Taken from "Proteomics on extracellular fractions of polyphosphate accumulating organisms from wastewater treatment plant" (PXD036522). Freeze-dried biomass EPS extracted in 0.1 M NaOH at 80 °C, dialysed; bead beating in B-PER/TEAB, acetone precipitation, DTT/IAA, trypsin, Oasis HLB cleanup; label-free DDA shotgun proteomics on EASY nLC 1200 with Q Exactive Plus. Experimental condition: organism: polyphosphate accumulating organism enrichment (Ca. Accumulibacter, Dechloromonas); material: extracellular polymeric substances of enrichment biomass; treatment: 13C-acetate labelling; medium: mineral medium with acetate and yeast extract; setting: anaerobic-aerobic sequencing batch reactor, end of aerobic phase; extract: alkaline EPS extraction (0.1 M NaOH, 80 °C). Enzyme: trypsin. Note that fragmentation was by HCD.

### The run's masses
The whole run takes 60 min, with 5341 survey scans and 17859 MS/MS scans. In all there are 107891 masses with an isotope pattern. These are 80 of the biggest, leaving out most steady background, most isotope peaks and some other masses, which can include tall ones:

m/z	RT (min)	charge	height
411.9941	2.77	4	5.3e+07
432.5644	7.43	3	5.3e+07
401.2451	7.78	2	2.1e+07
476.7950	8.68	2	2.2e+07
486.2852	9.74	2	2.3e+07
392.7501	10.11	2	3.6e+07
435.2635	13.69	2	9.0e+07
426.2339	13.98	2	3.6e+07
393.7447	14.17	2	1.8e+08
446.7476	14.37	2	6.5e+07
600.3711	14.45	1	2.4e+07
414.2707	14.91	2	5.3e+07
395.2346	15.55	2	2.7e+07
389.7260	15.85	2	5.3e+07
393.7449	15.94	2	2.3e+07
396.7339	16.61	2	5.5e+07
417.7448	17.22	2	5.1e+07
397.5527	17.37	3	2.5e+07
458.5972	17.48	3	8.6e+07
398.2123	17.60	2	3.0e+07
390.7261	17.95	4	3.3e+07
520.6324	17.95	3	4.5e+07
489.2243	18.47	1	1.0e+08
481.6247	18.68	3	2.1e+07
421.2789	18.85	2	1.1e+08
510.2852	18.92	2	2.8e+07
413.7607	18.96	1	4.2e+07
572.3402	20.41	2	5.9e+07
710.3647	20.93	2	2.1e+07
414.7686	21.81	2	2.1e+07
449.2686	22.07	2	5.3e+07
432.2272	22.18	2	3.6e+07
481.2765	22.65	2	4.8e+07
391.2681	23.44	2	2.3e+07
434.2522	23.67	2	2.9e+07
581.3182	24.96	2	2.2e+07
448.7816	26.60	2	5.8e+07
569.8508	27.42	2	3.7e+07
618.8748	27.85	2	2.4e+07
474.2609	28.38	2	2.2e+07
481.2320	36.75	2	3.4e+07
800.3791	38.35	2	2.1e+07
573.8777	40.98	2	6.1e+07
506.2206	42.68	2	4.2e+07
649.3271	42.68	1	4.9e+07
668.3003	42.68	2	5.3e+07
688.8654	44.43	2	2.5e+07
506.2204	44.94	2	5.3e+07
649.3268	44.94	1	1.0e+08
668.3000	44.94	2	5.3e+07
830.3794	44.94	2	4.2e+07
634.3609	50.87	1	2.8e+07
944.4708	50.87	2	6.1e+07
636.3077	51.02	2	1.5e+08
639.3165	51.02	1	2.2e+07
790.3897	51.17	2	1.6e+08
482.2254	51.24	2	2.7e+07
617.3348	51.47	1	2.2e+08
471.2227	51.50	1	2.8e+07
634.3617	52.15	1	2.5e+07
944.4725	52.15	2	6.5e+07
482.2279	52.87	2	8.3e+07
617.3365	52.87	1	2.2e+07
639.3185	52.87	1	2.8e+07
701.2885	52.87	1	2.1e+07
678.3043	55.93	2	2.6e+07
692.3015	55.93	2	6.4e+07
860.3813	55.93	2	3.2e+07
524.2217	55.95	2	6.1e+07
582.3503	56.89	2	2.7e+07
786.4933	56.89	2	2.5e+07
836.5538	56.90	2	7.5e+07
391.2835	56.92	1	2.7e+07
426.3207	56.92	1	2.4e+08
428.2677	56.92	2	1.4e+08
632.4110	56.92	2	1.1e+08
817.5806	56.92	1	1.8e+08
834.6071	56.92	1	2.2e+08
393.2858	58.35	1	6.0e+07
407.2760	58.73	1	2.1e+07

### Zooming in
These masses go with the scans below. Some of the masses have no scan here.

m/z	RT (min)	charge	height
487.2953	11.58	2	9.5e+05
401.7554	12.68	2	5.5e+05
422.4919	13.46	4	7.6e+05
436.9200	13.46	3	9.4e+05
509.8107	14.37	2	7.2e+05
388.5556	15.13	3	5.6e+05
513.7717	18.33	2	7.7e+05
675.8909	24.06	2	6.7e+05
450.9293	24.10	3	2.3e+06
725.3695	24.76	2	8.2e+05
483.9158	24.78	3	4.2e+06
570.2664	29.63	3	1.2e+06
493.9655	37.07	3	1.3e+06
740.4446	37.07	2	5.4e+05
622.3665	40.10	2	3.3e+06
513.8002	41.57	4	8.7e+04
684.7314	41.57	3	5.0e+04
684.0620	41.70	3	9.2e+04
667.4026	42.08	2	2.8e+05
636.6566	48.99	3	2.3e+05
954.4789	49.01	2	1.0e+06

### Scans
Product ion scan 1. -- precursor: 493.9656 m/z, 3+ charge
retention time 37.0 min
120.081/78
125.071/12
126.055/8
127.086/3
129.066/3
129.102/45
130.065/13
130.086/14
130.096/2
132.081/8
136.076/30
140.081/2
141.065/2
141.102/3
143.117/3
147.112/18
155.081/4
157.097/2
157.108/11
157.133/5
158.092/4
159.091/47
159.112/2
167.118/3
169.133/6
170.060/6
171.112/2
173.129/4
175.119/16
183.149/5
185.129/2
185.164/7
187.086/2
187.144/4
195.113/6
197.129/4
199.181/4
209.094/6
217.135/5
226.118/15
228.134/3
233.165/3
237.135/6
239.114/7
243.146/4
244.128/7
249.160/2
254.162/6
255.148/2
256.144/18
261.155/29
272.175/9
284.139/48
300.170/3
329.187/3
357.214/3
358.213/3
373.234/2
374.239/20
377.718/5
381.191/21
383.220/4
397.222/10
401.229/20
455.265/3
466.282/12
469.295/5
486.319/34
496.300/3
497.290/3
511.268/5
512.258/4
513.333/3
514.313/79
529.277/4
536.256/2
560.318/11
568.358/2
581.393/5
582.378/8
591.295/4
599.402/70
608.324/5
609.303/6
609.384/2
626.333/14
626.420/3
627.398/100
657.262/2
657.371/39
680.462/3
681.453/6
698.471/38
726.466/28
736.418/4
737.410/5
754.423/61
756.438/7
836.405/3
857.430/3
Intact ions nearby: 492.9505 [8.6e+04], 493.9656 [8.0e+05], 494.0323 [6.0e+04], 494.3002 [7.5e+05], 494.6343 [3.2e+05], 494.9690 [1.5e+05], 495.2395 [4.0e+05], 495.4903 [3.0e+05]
Labelled peaks:
- 120.08: F immonium
- 129.10: y(1)-H2O
- 130.09: y(1)-NH3
- 147.11: y(1)
- 159.09: W immonium
- 167.12: internal-PP-CO
- 169.13: internal-VP-CO
- 195.11: internal-PP
- 197.13: internal-VP
- 228.13: internal-IN
- 237.14: b(2)-NH3
- 243.15: y(2)-H2O
- 244.13: y(2)-NH3
- 254.16: b(2)
- 256.14: internal-PW-CO
- 261.16: y(2)
- 272.18: internal-WI-CO
- 284.14: internal-PW
- 300.17: internal-WI
- 329.19: y(5)^2+
- 357.21: y(3)-NH3
- 358.21: internal-PFL
- 373.23: a(3)
- 374.24: y(3)
- 377.72: y(6)^2+
- 381.19: internal-PPW
- 383.22: b(3)-H2O
- 397.22: internal-PWI
- 401.23: b(3)
- 486.32: a(4)
- 496.30: b(4)-H2O
- 497.29: b(4)-NH3
- 511.27: internal-PWIN
- 514.31: b(4)
- 560.32: y(4)
- 599.40: a(5)
- 609.38: b(5)-H2O
- 627.40: b(5)
- 657.37: y(5)
- 698.47: a(6)
- 726.47: b(6)
- 754.42: y(6)
Best match: RPFLIVPPWINK (0.99)

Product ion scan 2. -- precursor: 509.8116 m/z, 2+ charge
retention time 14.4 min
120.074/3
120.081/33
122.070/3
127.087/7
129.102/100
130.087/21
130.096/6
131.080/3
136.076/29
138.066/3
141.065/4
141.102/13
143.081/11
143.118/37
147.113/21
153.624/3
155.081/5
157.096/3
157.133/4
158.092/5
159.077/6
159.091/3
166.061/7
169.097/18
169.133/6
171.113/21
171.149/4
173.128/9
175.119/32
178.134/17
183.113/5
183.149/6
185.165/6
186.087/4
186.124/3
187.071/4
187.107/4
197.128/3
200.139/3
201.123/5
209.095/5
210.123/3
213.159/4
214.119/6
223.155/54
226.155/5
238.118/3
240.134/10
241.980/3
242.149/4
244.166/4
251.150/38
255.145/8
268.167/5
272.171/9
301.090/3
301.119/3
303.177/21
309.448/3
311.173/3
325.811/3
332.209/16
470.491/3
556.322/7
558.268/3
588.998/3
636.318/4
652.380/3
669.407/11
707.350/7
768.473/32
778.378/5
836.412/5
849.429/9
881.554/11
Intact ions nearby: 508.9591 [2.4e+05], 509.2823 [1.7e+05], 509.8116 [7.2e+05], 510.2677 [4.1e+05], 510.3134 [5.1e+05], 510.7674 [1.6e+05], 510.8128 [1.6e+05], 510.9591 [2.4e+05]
Labelled peaks:
- 158.09: y(1)-NH3
- 175.12: y(1)
- 223.16: a(2)
- 251.15: b(2)
- 255.15: y(2)-NH3
- 272.17: y(2)
- 311.17: internal-VNP
- 332.21: b(3)-H2O
- 556.32: y(5)
- 652.38: y(6)-NH3
- 669.41: y(6)
- 768.47: y(7)
- 881.55: y(8)
Best match: HLVIAVNPR (0.99)

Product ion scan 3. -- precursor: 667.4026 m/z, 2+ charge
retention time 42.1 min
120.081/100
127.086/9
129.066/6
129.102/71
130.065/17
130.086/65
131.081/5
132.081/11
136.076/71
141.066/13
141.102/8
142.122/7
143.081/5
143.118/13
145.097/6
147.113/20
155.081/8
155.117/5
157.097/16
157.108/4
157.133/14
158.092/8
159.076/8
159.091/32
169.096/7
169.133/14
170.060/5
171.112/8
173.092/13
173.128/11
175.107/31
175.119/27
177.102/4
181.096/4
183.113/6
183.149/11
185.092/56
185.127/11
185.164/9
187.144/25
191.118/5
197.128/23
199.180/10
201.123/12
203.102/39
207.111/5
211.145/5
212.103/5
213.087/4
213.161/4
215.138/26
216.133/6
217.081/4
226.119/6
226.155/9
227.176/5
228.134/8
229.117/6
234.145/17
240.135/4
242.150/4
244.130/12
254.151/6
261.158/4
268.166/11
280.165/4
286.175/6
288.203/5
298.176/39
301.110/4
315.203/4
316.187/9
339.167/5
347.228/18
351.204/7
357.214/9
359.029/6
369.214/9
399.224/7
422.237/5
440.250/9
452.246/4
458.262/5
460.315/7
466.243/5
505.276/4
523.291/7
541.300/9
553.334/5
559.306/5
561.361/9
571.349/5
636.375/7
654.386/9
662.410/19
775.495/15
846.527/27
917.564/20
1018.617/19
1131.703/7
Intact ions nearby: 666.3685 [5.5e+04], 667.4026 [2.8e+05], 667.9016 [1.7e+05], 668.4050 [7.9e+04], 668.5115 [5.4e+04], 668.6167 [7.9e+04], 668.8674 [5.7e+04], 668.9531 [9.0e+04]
Labelled peaks:
- 129.10: y(1)-H2O
- 130.09: y(1)-NH3
- 147.11: y(1)
- 175.11: a(2)
- 185.09: b(2)-H2O
- 203.10: b(2)
- 216.13: y(2)-H2O
- 226.12: internal-TAA-H2O
- 234.15: y(2)
- 244.13: internal-TAA
- 268.17: internal-LTA-H2O
- 286.18: internal-LTA
- 298.18: b(3)-H2O
- 316.19: b(3)
- 347.23: y(3)
- 357.21: internal-LTAA
- 399.22: b(4)-H2O
- 460.32: y(4)
- 541.30: b(6)-H2O
- 559.31: b(6)
- 561.36: y(5)
- 654.39: b(7)-H2O
- 662.41: y(6)
- 775.50: y(7)
- 846.53: y(8)
- 917.56: y(9)
- 1018.62: y(10)
- 1131.70: y(11)
Best match: TTLTAAITTILSK (0.99)

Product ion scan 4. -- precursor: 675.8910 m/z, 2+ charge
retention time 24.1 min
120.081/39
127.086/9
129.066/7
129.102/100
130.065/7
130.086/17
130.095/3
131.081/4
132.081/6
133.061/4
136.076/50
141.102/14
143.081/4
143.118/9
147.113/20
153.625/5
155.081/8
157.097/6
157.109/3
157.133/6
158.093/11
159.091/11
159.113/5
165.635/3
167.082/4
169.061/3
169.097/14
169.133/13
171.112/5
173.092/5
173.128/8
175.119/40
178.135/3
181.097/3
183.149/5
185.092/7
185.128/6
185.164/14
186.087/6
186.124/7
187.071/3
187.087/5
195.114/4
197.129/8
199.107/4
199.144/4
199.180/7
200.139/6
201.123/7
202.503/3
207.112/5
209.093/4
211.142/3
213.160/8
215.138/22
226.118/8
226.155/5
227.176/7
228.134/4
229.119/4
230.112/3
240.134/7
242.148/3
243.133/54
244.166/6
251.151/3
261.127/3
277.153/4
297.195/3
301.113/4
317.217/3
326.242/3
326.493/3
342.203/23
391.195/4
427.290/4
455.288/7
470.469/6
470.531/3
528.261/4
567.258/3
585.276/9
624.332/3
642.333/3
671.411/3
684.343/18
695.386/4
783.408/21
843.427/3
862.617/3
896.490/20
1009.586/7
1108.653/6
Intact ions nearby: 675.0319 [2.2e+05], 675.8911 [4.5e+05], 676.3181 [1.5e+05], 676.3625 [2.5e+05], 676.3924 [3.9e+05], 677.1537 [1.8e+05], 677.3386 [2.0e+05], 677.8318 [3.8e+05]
Labelled peaks:
- 157.11: y(1)-H2O
- 158.09: y(1)-NH3
- 175.12: y(1)
- 215.14: a(2)
- 243.13: b(2)
- 326.24: internal-VIL
- 342.20: b(3)
- 391.20: y(3)
- 427.29: a(4)
- 455.29: b(4)
- 528.26: y(4)
- 567.26: y(5)-H2O
- 585.28: y(5)
- 684.34: y(6)
- 783.41: y(7)
- 896.49: y(8)
- 1009.59: y(9)
- 1108.65: y(10)
Best match: LEVILVVGHTDR (0.99)

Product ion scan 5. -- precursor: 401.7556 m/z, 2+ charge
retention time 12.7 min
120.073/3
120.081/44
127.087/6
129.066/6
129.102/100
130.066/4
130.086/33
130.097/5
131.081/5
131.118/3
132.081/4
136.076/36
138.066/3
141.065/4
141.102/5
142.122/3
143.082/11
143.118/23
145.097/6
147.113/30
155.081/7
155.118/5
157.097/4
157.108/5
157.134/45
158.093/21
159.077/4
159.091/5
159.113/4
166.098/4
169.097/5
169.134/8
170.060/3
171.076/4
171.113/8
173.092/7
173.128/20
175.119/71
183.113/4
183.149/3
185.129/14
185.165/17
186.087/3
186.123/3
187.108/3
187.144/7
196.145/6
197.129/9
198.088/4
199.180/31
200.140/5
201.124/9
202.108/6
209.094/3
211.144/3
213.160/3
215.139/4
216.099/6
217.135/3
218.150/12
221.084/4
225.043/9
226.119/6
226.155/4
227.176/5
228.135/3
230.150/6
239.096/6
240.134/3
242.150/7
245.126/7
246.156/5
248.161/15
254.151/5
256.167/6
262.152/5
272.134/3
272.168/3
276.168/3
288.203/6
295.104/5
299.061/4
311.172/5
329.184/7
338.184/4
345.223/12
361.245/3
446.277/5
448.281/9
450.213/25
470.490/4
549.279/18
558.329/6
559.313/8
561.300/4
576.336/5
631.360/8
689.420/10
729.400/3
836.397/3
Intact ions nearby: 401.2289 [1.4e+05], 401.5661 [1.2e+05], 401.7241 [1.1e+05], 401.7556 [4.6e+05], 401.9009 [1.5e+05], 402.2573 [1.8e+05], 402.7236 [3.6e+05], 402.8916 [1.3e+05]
Labelled peaks:
- 129.10: y(1)-H2O
- 130.09: y(1)-NH3
- 147.11: y(1)
- 199.18: a(2)
- 227.18: b(2)
- 230.15: y(2)-H2O
- 248.16: y(2)
- 361.25: y(3)
- 448.28: y(4)
- 558.33: y(5)-H2O
- 559.31: y(5)-NH3
- 576.34: y(5)
- 689.42: y(6)
Best match: ILQSLTK (0.99)

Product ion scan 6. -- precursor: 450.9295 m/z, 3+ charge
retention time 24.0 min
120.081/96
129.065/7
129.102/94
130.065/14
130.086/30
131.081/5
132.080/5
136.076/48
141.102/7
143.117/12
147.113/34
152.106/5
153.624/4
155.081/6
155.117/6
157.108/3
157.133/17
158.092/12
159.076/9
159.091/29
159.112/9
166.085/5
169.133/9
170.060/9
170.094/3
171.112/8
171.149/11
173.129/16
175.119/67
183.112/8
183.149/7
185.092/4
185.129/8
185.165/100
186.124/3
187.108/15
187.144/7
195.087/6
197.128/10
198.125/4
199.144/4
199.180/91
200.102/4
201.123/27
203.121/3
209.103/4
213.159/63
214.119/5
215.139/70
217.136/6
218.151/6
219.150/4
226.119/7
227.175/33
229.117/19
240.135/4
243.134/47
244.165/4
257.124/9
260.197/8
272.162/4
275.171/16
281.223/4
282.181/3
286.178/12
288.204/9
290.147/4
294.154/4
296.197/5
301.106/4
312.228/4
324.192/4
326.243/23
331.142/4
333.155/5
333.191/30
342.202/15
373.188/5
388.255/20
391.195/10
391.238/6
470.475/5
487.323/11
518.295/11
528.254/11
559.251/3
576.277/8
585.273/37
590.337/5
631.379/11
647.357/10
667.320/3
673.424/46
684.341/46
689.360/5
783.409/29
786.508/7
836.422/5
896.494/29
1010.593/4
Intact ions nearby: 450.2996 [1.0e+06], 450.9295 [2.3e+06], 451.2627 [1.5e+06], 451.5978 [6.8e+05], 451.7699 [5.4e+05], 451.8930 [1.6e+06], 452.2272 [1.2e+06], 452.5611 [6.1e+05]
Same neutral mass as scan 4, in a different charge state and at about the same time. Shared peaks include scan 4's b(3), y(1), y(3), y(4), y(5), y(6), y(7) and y(8).
Labelled peaks:
- 157.11: y(1)-H2O
- 158.09: y(1)-NH3
- 175.12: y(1)
- 215.14: a(2)
- 243.13: b(2)
- 290.15: y(2)
- 294.15: internal-VGH
- 312.23: internal-LVV
- 324.19: b(3)-H2O
- 326.24: internal-VIL
- 342.20: b(3)
- 391.20: y(3)
- 528.25: y(4)
- 585.27: y(5)
- 667.32: y(6)-NH3
- 684.34: y(6)
- 783.41: y(7)
- 896.49: y(8)
Best match: LEVILVVGHTDR (0.99)

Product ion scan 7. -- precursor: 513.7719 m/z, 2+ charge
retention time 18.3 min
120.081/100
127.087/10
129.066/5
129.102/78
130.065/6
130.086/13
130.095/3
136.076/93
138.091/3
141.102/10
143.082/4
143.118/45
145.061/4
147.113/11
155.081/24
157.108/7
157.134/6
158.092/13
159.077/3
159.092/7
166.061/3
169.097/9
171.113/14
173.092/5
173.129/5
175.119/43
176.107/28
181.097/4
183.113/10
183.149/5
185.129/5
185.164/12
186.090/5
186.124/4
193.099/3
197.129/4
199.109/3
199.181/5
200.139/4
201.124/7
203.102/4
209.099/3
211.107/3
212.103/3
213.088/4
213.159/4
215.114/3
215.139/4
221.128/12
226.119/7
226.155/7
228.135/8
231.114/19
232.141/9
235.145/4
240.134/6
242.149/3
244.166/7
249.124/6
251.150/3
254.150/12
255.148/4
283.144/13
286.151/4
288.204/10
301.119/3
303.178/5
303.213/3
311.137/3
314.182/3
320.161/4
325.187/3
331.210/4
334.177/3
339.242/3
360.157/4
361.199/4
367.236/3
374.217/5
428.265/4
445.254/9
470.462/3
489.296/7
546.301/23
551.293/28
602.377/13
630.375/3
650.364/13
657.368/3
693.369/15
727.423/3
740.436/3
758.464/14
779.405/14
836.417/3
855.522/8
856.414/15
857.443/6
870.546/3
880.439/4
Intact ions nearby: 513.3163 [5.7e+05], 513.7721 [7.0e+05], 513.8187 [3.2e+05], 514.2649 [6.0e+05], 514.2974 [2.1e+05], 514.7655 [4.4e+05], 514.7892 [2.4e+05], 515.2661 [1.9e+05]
Labelled peaks:
- 120.08: F immonium
- 136.08: Y immonium
- 143.12: a(2)
- 157.11: y(1)-H2O
- 158.09: y(1)-NH3
- 171.11: b(2)
- 175.12: y(1)
- 215.11: y(2)-NH3
- 232.14: y(2)
- 286.15: y(3)-NH3
- 303.18: y(3)
- 320.16: internal-FTA
- 334.18: b(3)
- 374.22: y(4)
- 445.25: y(5)
- 546.30: y(6)
- 693.37: y(7)
Best match: AVYFTAAAGR (0.99)

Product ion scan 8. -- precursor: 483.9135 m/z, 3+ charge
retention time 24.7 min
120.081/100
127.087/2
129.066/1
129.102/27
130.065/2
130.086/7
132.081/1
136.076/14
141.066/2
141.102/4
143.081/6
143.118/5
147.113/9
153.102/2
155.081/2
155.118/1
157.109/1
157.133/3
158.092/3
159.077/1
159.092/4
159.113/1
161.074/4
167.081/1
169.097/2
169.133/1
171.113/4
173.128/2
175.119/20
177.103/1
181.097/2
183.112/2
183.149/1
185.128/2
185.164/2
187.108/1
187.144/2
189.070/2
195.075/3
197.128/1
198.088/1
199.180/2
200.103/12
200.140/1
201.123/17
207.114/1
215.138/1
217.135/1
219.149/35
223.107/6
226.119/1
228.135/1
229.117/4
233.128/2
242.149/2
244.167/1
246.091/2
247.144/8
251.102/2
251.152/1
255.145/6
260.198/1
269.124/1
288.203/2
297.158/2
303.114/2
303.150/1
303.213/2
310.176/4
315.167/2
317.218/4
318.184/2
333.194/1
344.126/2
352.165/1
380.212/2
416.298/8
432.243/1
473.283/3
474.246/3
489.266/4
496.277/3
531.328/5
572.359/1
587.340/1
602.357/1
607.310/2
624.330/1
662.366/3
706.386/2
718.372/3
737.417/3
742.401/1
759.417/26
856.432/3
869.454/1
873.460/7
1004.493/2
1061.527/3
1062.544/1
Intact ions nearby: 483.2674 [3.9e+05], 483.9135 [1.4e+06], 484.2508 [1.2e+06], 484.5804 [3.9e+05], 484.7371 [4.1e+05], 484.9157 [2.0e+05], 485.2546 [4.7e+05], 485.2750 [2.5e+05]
Labelled peaks:
- 120.08: F immonium
- 129.07: internal-AG
- 143.08: internal-AA
- 143.12: internal-VA-CO
- 157.11: y(1)-H2O
- 158.09: y(1)-NH3
- 161.07: internal-GM-CO
- 171.11: internal-VA
- 175.12: y(1)
- 189.07: internal-GM
- 200.10: internal-AAG
- 200.14: y(3)-NH3^2+
- 201.12: internal-DL-CO
- 219.15: a(2)
- 229.12: internal-DL
- 242.15: internal-VAA
- 246.09: internal-MN
- 247.14: b(2)
- 303.11: internal-GMN
- 303.21: y(2)
- 318.18: b(3)
- 344.13: internal-PMD
- 380.21: y(6)^2+
- 416.30: y(3)
- 531.33: y(4)
- 662.37: y(5)
- 742.40: y(6)-NH3
- 759.42: y(6)
- 856.43: y(7)-NH3
- 873.46: y(7)
- 1004.49: y(8)
- 1061.53: y(9)
Best match: FVAAGMNPMDLKR (0.90)

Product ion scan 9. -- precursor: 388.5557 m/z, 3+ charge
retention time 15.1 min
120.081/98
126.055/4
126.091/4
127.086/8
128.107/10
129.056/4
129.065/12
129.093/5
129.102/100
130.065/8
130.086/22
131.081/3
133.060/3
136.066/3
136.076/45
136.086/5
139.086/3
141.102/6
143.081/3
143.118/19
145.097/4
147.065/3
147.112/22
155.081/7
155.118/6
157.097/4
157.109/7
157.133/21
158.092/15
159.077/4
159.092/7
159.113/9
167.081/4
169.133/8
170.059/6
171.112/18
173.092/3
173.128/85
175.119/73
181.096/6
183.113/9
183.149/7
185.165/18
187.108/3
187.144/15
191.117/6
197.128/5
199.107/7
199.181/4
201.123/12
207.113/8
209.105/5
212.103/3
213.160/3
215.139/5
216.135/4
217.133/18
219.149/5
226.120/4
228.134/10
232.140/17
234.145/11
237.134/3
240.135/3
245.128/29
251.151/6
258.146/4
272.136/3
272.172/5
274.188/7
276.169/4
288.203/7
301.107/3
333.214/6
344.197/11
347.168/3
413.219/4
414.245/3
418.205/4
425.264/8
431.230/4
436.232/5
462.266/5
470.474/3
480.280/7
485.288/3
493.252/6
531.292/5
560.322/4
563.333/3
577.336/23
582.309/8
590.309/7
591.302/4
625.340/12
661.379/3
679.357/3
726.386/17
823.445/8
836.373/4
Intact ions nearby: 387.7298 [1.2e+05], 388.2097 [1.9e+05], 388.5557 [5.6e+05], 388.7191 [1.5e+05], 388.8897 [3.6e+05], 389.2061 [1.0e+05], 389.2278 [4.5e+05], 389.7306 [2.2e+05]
Labelled peaks:
- 129.07: b(2)
- 157.11: y(1)-H2O
- 158.09: y(1)-NH3
- 175.12: y(1)
- 228.13: b(3)
- 288.20: y(2)
- 425.26: y(3)
- 625.34: y(5)
- 726.39: y(6)
- 823.45: y(7)
Best match: GAVLPTAEHIR (0.90)

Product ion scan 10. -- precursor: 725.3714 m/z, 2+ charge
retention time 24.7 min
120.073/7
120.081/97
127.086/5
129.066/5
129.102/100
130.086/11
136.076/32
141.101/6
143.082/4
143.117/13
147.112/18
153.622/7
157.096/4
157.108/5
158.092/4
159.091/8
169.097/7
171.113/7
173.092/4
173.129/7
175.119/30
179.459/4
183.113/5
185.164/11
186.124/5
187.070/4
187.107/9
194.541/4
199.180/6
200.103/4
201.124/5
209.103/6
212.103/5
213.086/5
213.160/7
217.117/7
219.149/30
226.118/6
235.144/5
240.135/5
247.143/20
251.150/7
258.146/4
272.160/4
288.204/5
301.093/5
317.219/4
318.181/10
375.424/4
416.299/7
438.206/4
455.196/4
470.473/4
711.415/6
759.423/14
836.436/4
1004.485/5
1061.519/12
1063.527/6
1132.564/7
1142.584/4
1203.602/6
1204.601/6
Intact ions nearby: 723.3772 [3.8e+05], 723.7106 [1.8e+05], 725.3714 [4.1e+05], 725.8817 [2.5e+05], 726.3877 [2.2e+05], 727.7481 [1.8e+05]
The same neutral mass as scan 8, in a different charge state and at about the same time. Shared peaks include scan 8's b(2), b(3), y(1), y(3), y(6), y(8) and y(9).
Labelled peaks:
- 120.08: F immonium
- 157.11: y(1)-H2O
- 158.09: y(1)-NH3
- 175.12: y(1)
- 200.10: internal-AAG
- 219.15: a(2)
- 247.14: b(2)
- 318.18: b(3)
- 416.30: y(3)
- 759.42: y(6)
- 1004.49: y(8)
- 1061.52: y(9)
- 1132.56: y(10)
- 1203.60: y(11)
- 1204.60: y(11) M+1
Best match: FVAAGMNPMDLKR (0.99)

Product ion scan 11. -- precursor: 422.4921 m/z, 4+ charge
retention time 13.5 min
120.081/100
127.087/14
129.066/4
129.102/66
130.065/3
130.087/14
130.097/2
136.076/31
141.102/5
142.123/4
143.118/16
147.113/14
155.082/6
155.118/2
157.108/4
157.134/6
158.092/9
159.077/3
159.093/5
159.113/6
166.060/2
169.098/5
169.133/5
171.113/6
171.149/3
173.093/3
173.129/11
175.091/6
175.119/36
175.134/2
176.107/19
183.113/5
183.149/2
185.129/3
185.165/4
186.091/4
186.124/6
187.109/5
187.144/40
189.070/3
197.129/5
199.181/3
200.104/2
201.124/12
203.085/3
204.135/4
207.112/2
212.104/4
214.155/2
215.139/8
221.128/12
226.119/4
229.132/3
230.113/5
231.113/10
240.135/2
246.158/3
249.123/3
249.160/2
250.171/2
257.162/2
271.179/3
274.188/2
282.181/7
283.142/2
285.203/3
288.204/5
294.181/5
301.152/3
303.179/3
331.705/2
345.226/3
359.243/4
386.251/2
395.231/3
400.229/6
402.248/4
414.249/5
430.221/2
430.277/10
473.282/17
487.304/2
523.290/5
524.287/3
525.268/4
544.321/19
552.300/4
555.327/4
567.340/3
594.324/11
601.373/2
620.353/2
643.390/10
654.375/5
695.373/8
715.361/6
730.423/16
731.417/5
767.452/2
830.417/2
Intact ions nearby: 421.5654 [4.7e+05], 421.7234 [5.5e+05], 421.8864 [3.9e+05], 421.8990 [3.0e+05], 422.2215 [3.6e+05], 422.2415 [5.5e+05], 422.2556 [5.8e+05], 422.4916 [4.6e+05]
Labelled peaks:
- 136.08: Y immonium
- 157.11: y(1)-H2O
- 158.09: y(1)-NH3
- 175.12: y(1)
- 271.18: y(2)-NH3
- 285.20: b(2)
- 288.20: y(2)
- 359.24: y(3)
- 386.25: a(3)
- 414.25: b(3)
- 430.28: y(4)
- 567.34: y(5)
- 654.38: y(6)
- 767.45: y(7)
Best match: RKEIYTQLSHAALR picked at isotope +1 (0.90)

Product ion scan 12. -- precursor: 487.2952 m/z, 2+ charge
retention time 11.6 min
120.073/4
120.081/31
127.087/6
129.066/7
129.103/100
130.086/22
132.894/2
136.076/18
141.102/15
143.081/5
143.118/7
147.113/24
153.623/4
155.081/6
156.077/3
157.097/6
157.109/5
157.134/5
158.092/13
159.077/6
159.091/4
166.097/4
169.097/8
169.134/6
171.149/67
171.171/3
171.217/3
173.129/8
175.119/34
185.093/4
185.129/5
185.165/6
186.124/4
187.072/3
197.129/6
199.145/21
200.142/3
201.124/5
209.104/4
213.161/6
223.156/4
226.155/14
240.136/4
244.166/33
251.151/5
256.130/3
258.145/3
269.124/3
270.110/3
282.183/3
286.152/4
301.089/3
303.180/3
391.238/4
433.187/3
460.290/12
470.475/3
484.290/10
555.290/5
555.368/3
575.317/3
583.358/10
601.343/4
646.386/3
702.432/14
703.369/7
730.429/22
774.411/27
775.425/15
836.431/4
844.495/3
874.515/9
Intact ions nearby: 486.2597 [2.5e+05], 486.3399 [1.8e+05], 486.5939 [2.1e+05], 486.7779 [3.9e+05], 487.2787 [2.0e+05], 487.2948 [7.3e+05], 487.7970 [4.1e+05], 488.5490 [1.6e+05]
Labelled peaks:
- 120.08: F immonium
- 129.10: y(1)-H2O
- 130.09: y(1)-NH3
- 147.11: y(1)
- 171.15: a(2)
- 199.15: b(2)
- 226.16: y(2)-H2O
- 244.17: y(2)
- 391.24: y(3)
- 484.29: b(4)
- 583.36: b(5)
- 702.43: a(6)
- 730.43: b(6)
- 874.52: y(7)
Best match: VVERVFPK (0.99)

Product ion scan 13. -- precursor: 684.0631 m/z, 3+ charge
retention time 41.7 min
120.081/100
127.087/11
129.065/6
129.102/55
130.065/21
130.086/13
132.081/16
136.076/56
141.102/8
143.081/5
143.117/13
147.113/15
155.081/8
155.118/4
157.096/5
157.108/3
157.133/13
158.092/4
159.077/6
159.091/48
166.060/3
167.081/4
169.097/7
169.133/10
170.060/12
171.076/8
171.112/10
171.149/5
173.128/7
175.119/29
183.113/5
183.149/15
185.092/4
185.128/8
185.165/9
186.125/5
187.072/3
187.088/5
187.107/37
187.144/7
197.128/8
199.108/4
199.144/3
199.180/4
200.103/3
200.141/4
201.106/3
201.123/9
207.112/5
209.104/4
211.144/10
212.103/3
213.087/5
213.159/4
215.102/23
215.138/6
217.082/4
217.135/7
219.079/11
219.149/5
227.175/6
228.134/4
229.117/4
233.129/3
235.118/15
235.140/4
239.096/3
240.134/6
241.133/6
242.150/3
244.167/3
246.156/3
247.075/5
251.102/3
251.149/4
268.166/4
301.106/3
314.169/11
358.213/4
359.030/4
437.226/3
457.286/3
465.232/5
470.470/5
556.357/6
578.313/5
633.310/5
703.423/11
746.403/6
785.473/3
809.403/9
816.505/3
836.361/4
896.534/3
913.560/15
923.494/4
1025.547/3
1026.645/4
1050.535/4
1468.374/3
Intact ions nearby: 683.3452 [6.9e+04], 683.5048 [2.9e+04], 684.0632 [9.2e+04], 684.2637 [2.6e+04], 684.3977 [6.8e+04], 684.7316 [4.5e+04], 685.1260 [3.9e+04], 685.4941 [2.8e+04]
Labelled peaks:
- 120.08: F immonium
- 129.10: y(1)-H2O
- 130.09: y(1)-NH3
- 147.11: y(1)
- 187.11: a(2)
- 215.10: b(2)
- 244.17: y(2)
- 314.17: b(3)
- 358.21: internal-PLF
- 457.29: y(4)
- 556.36: y(5)
- 578.31: internal-PHMVI
- 703.42: y(6)
- 816.51: y(7)
- 896.53: y(8)-NH3
- 913.56: y(8)
- 1026.65: y(9)
Best match: DVVVFPHMVIPLFVGRPK (0.99)

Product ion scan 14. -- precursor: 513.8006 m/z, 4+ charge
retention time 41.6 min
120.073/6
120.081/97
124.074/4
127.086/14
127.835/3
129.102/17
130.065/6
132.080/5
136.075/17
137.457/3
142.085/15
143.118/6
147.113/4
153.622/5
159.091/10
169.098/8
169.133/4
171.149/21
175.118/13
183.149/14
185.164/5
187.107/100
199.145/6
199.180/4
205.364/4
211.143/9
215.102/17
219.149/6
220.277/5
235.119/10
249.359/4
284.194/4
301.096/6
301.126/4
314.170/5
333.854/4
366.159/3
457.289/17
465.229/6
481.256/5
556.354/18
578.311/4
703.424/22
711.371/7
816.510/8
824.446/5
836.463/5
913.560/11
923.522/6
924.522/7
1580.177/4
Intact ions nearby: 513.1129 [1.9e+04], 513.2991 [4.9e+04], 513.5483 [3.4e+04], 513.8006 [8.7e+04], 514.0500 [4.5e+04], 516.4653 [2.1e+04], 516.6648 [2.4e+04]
Labelled peaks:
- 120.08: F immonium
- 129.10: y(1)-H2O
- 147.11: y(1)
- 171.15: internal-VV-CO
- 183.15: internal-IP-CO
- 187.11: a(2)
- 199.15: internal-VV
- 211.14: internal-IP
- 215.10: b(2)
- 235.12: internal-PH
- 314.17: b(3)
- 366.16: internal-PHM
- 457.29: y(4)
- 465.23: internal-PHMV
- 481.26: internal-VFPH
- 556.35: y(5)
- 578.31: internal-PHMVI
- 703.42: y(6)
- 816.51: y(7)
- 913.56: y(8)
Best match: DVVVFPHMVIPLFVGRPK picked at isotope +2 (0.90)

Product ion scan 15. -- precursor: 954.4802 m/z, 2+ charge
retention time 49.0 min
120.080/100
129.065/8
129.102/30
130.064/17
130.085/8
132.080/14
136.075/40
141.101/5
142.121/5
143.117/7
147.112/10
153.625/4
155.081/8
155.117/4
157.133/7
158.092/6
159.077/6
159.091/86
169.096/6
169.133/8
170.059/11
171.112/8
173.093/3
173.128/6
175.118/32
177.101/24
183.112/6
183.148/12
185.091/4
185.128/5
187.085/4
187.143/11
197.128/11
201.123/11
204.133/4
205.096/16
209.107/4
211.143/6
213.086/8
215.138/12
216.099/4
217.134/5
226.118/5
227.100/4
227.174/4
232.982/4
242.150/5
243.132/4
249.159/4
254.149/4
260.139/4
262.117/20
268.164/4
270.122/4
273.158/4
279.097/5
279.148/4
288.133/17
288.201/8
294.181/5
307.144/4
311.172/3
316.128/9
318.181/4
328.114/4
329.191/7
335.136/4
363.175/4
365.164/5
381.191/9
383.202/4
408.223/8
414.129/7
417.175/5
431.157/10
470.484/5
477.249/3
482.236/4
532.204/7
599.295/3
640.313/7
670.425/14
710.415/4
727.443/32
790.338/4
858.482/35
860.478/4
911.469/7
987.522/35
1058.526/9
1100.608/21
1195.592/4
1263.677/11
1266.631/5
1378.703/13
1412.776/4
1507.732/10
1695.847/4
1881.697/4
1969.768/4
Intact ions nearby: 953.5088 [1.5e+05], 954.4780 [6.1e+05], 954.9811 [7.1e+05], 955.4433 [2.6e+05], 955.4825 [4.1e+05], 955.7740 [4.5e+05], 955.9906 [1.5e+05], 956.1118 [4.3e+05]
Labelled peaks:
- 136.08: Y immonium
- 158.09: y(1)-NH3
- 159.09: W immonium
- 175.12: y(1)
- 187.14: a(2)
- 197.13: b(2)-H2O
- 215.14: b(2)
- 268.16: internal-GPL
- 288.20: y(2)
- 383.20: b(3)-H2O
- 417.18: internal-TWE
- 431.16: internal-WED
- 532.20: internal-TWED
- 670.43: y(6)
- 710.42: y(7)-NH3
- 727.44: y(7)
- 790.34: b(6)-H2O
- 858.48: y(8)
- 987.52: y(9)
- 1100.61: y(10)
- 1263.68: y(11)
- 1378.70: y(12)
- 1507.73: y(13)
Best match: ITWEDYLEMGPLTALR (0.99)

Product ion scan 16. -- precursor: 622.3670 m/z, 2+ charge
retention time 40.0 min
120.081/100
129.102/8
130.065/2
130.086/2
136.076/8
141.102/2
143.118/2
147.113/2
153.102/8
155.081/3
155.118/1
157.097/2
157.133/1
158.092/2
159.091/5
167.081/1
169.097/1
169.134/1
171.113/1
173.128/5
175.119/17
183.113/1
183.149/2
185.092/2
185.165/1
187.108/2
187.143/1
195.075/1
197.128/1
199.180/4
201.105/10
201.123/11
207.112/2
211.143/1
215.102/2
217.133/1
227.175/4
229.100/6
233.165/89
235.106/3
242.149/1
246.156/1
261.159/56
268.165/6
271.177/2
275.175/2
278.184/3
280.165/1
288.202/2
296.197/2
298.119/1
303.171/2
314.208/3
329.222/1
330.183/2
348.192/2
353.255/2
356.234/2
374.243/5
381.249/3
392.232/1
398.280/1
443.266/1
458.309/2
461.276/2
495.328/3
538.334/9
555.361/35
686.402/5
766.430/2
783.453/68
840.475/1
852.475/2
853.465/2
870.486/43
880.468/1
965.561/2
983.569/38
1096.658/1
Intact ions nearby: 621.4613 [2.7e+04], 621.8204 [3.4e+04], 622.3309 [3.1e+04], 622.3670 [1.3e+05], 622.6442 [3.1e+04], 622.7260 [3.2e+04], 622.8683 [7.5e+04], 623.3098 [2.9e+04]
Labelled peaks:
- 120.08: F immonium
- 143.12: internal-GL-CO
- 155.08: internal-PG
- 157.10: internal-SP-CO
- 158.09: y(1)-NH3
- 167.08: internal-SP-H2O
- 171.11: internal-GL
- 173.13: internal-LS-CO
- 175.12: y(1)
- 183.11: internal-LS-H2O
- 185.09: internal-SP
- 199.18: internal-LL-CO
- 201.11: internal-PM-CO
- 201.12: internal-LS
- 227.18: internal-LL
- 229.10: internal-PM
- 233.17: a(2)
- 261.16: b(2)
- 268.17: internal-PGL
- 271.18: y(2)-NH3
- 278.18: y(5)^2+
- 288.20: y(2)
- 296.20: internal-LLS-H2O
- 314.21: internal-LLS
- 356.23: b(3)-H2O
- 374.24: b(3)
- 381.25: internal-PGLL
- 392.23: y(7)^2+
- 443.27: b(4)-H2O
- 458.31: y(4)
- 461.28: b(4)
- 538.33: y(5)-NH3
- 555.36: y(5)
- 686.40: y(6)
- 766.43: y(7)-NH3
- 783.45: y(7)
- 852.48: y(8)-H2O
- 853.47: y(8)-NH3
- 870.49: y(8)
- 965.56: y(9)-H2O
- 983.57: y(9)
- 1096.66: y(10)
Best match: FLLSPMPGLLR (0.75); else FLISPMPGLLR (0.25)
I/L variants: identical fragment masses.

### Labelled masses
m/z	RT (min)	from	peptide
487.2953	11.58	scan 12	VVERVFPK
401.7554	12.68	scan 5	ILQSLTK
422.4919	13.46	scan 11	RKEIYTQLSHAALR picked at isotope +1
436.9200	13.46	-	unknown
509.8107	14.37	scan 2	HLVIAVNPR
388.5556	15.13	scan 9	GAVLPTAEHIR
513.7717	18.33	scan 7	AVYFTAAAGR
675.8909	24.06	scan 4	LEVILVVGHTDR
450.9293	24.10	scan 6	LEVILVVGHTDR
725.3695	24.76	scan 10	FVAAGMNPMDLKR
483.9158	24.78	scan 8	FVAAGMNPMDLKR
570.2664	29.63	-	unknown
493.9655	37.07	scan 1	RPFLIVPPWINK
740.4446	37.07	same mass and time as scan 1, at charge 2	RPFLIVPPWINK
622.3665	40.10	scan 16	FLLSPMPGLLR (I or L uncertain)
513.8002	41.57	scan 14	DVVVFPHMVIPLFVGRPK picked at isotope +2
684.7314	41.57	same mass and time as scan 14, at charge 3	DVVVFPHMVIPLFVGRPK picked at isotope +2
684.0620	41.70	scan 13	DVVVFPHMVIPLFVGRPK
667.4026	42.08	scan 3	TTLTAAITTILSK
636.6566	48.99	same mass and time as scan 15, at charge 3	ITWEDYLEMGPLTALR
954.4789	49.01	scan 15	ITWEDYLEMGPLTALR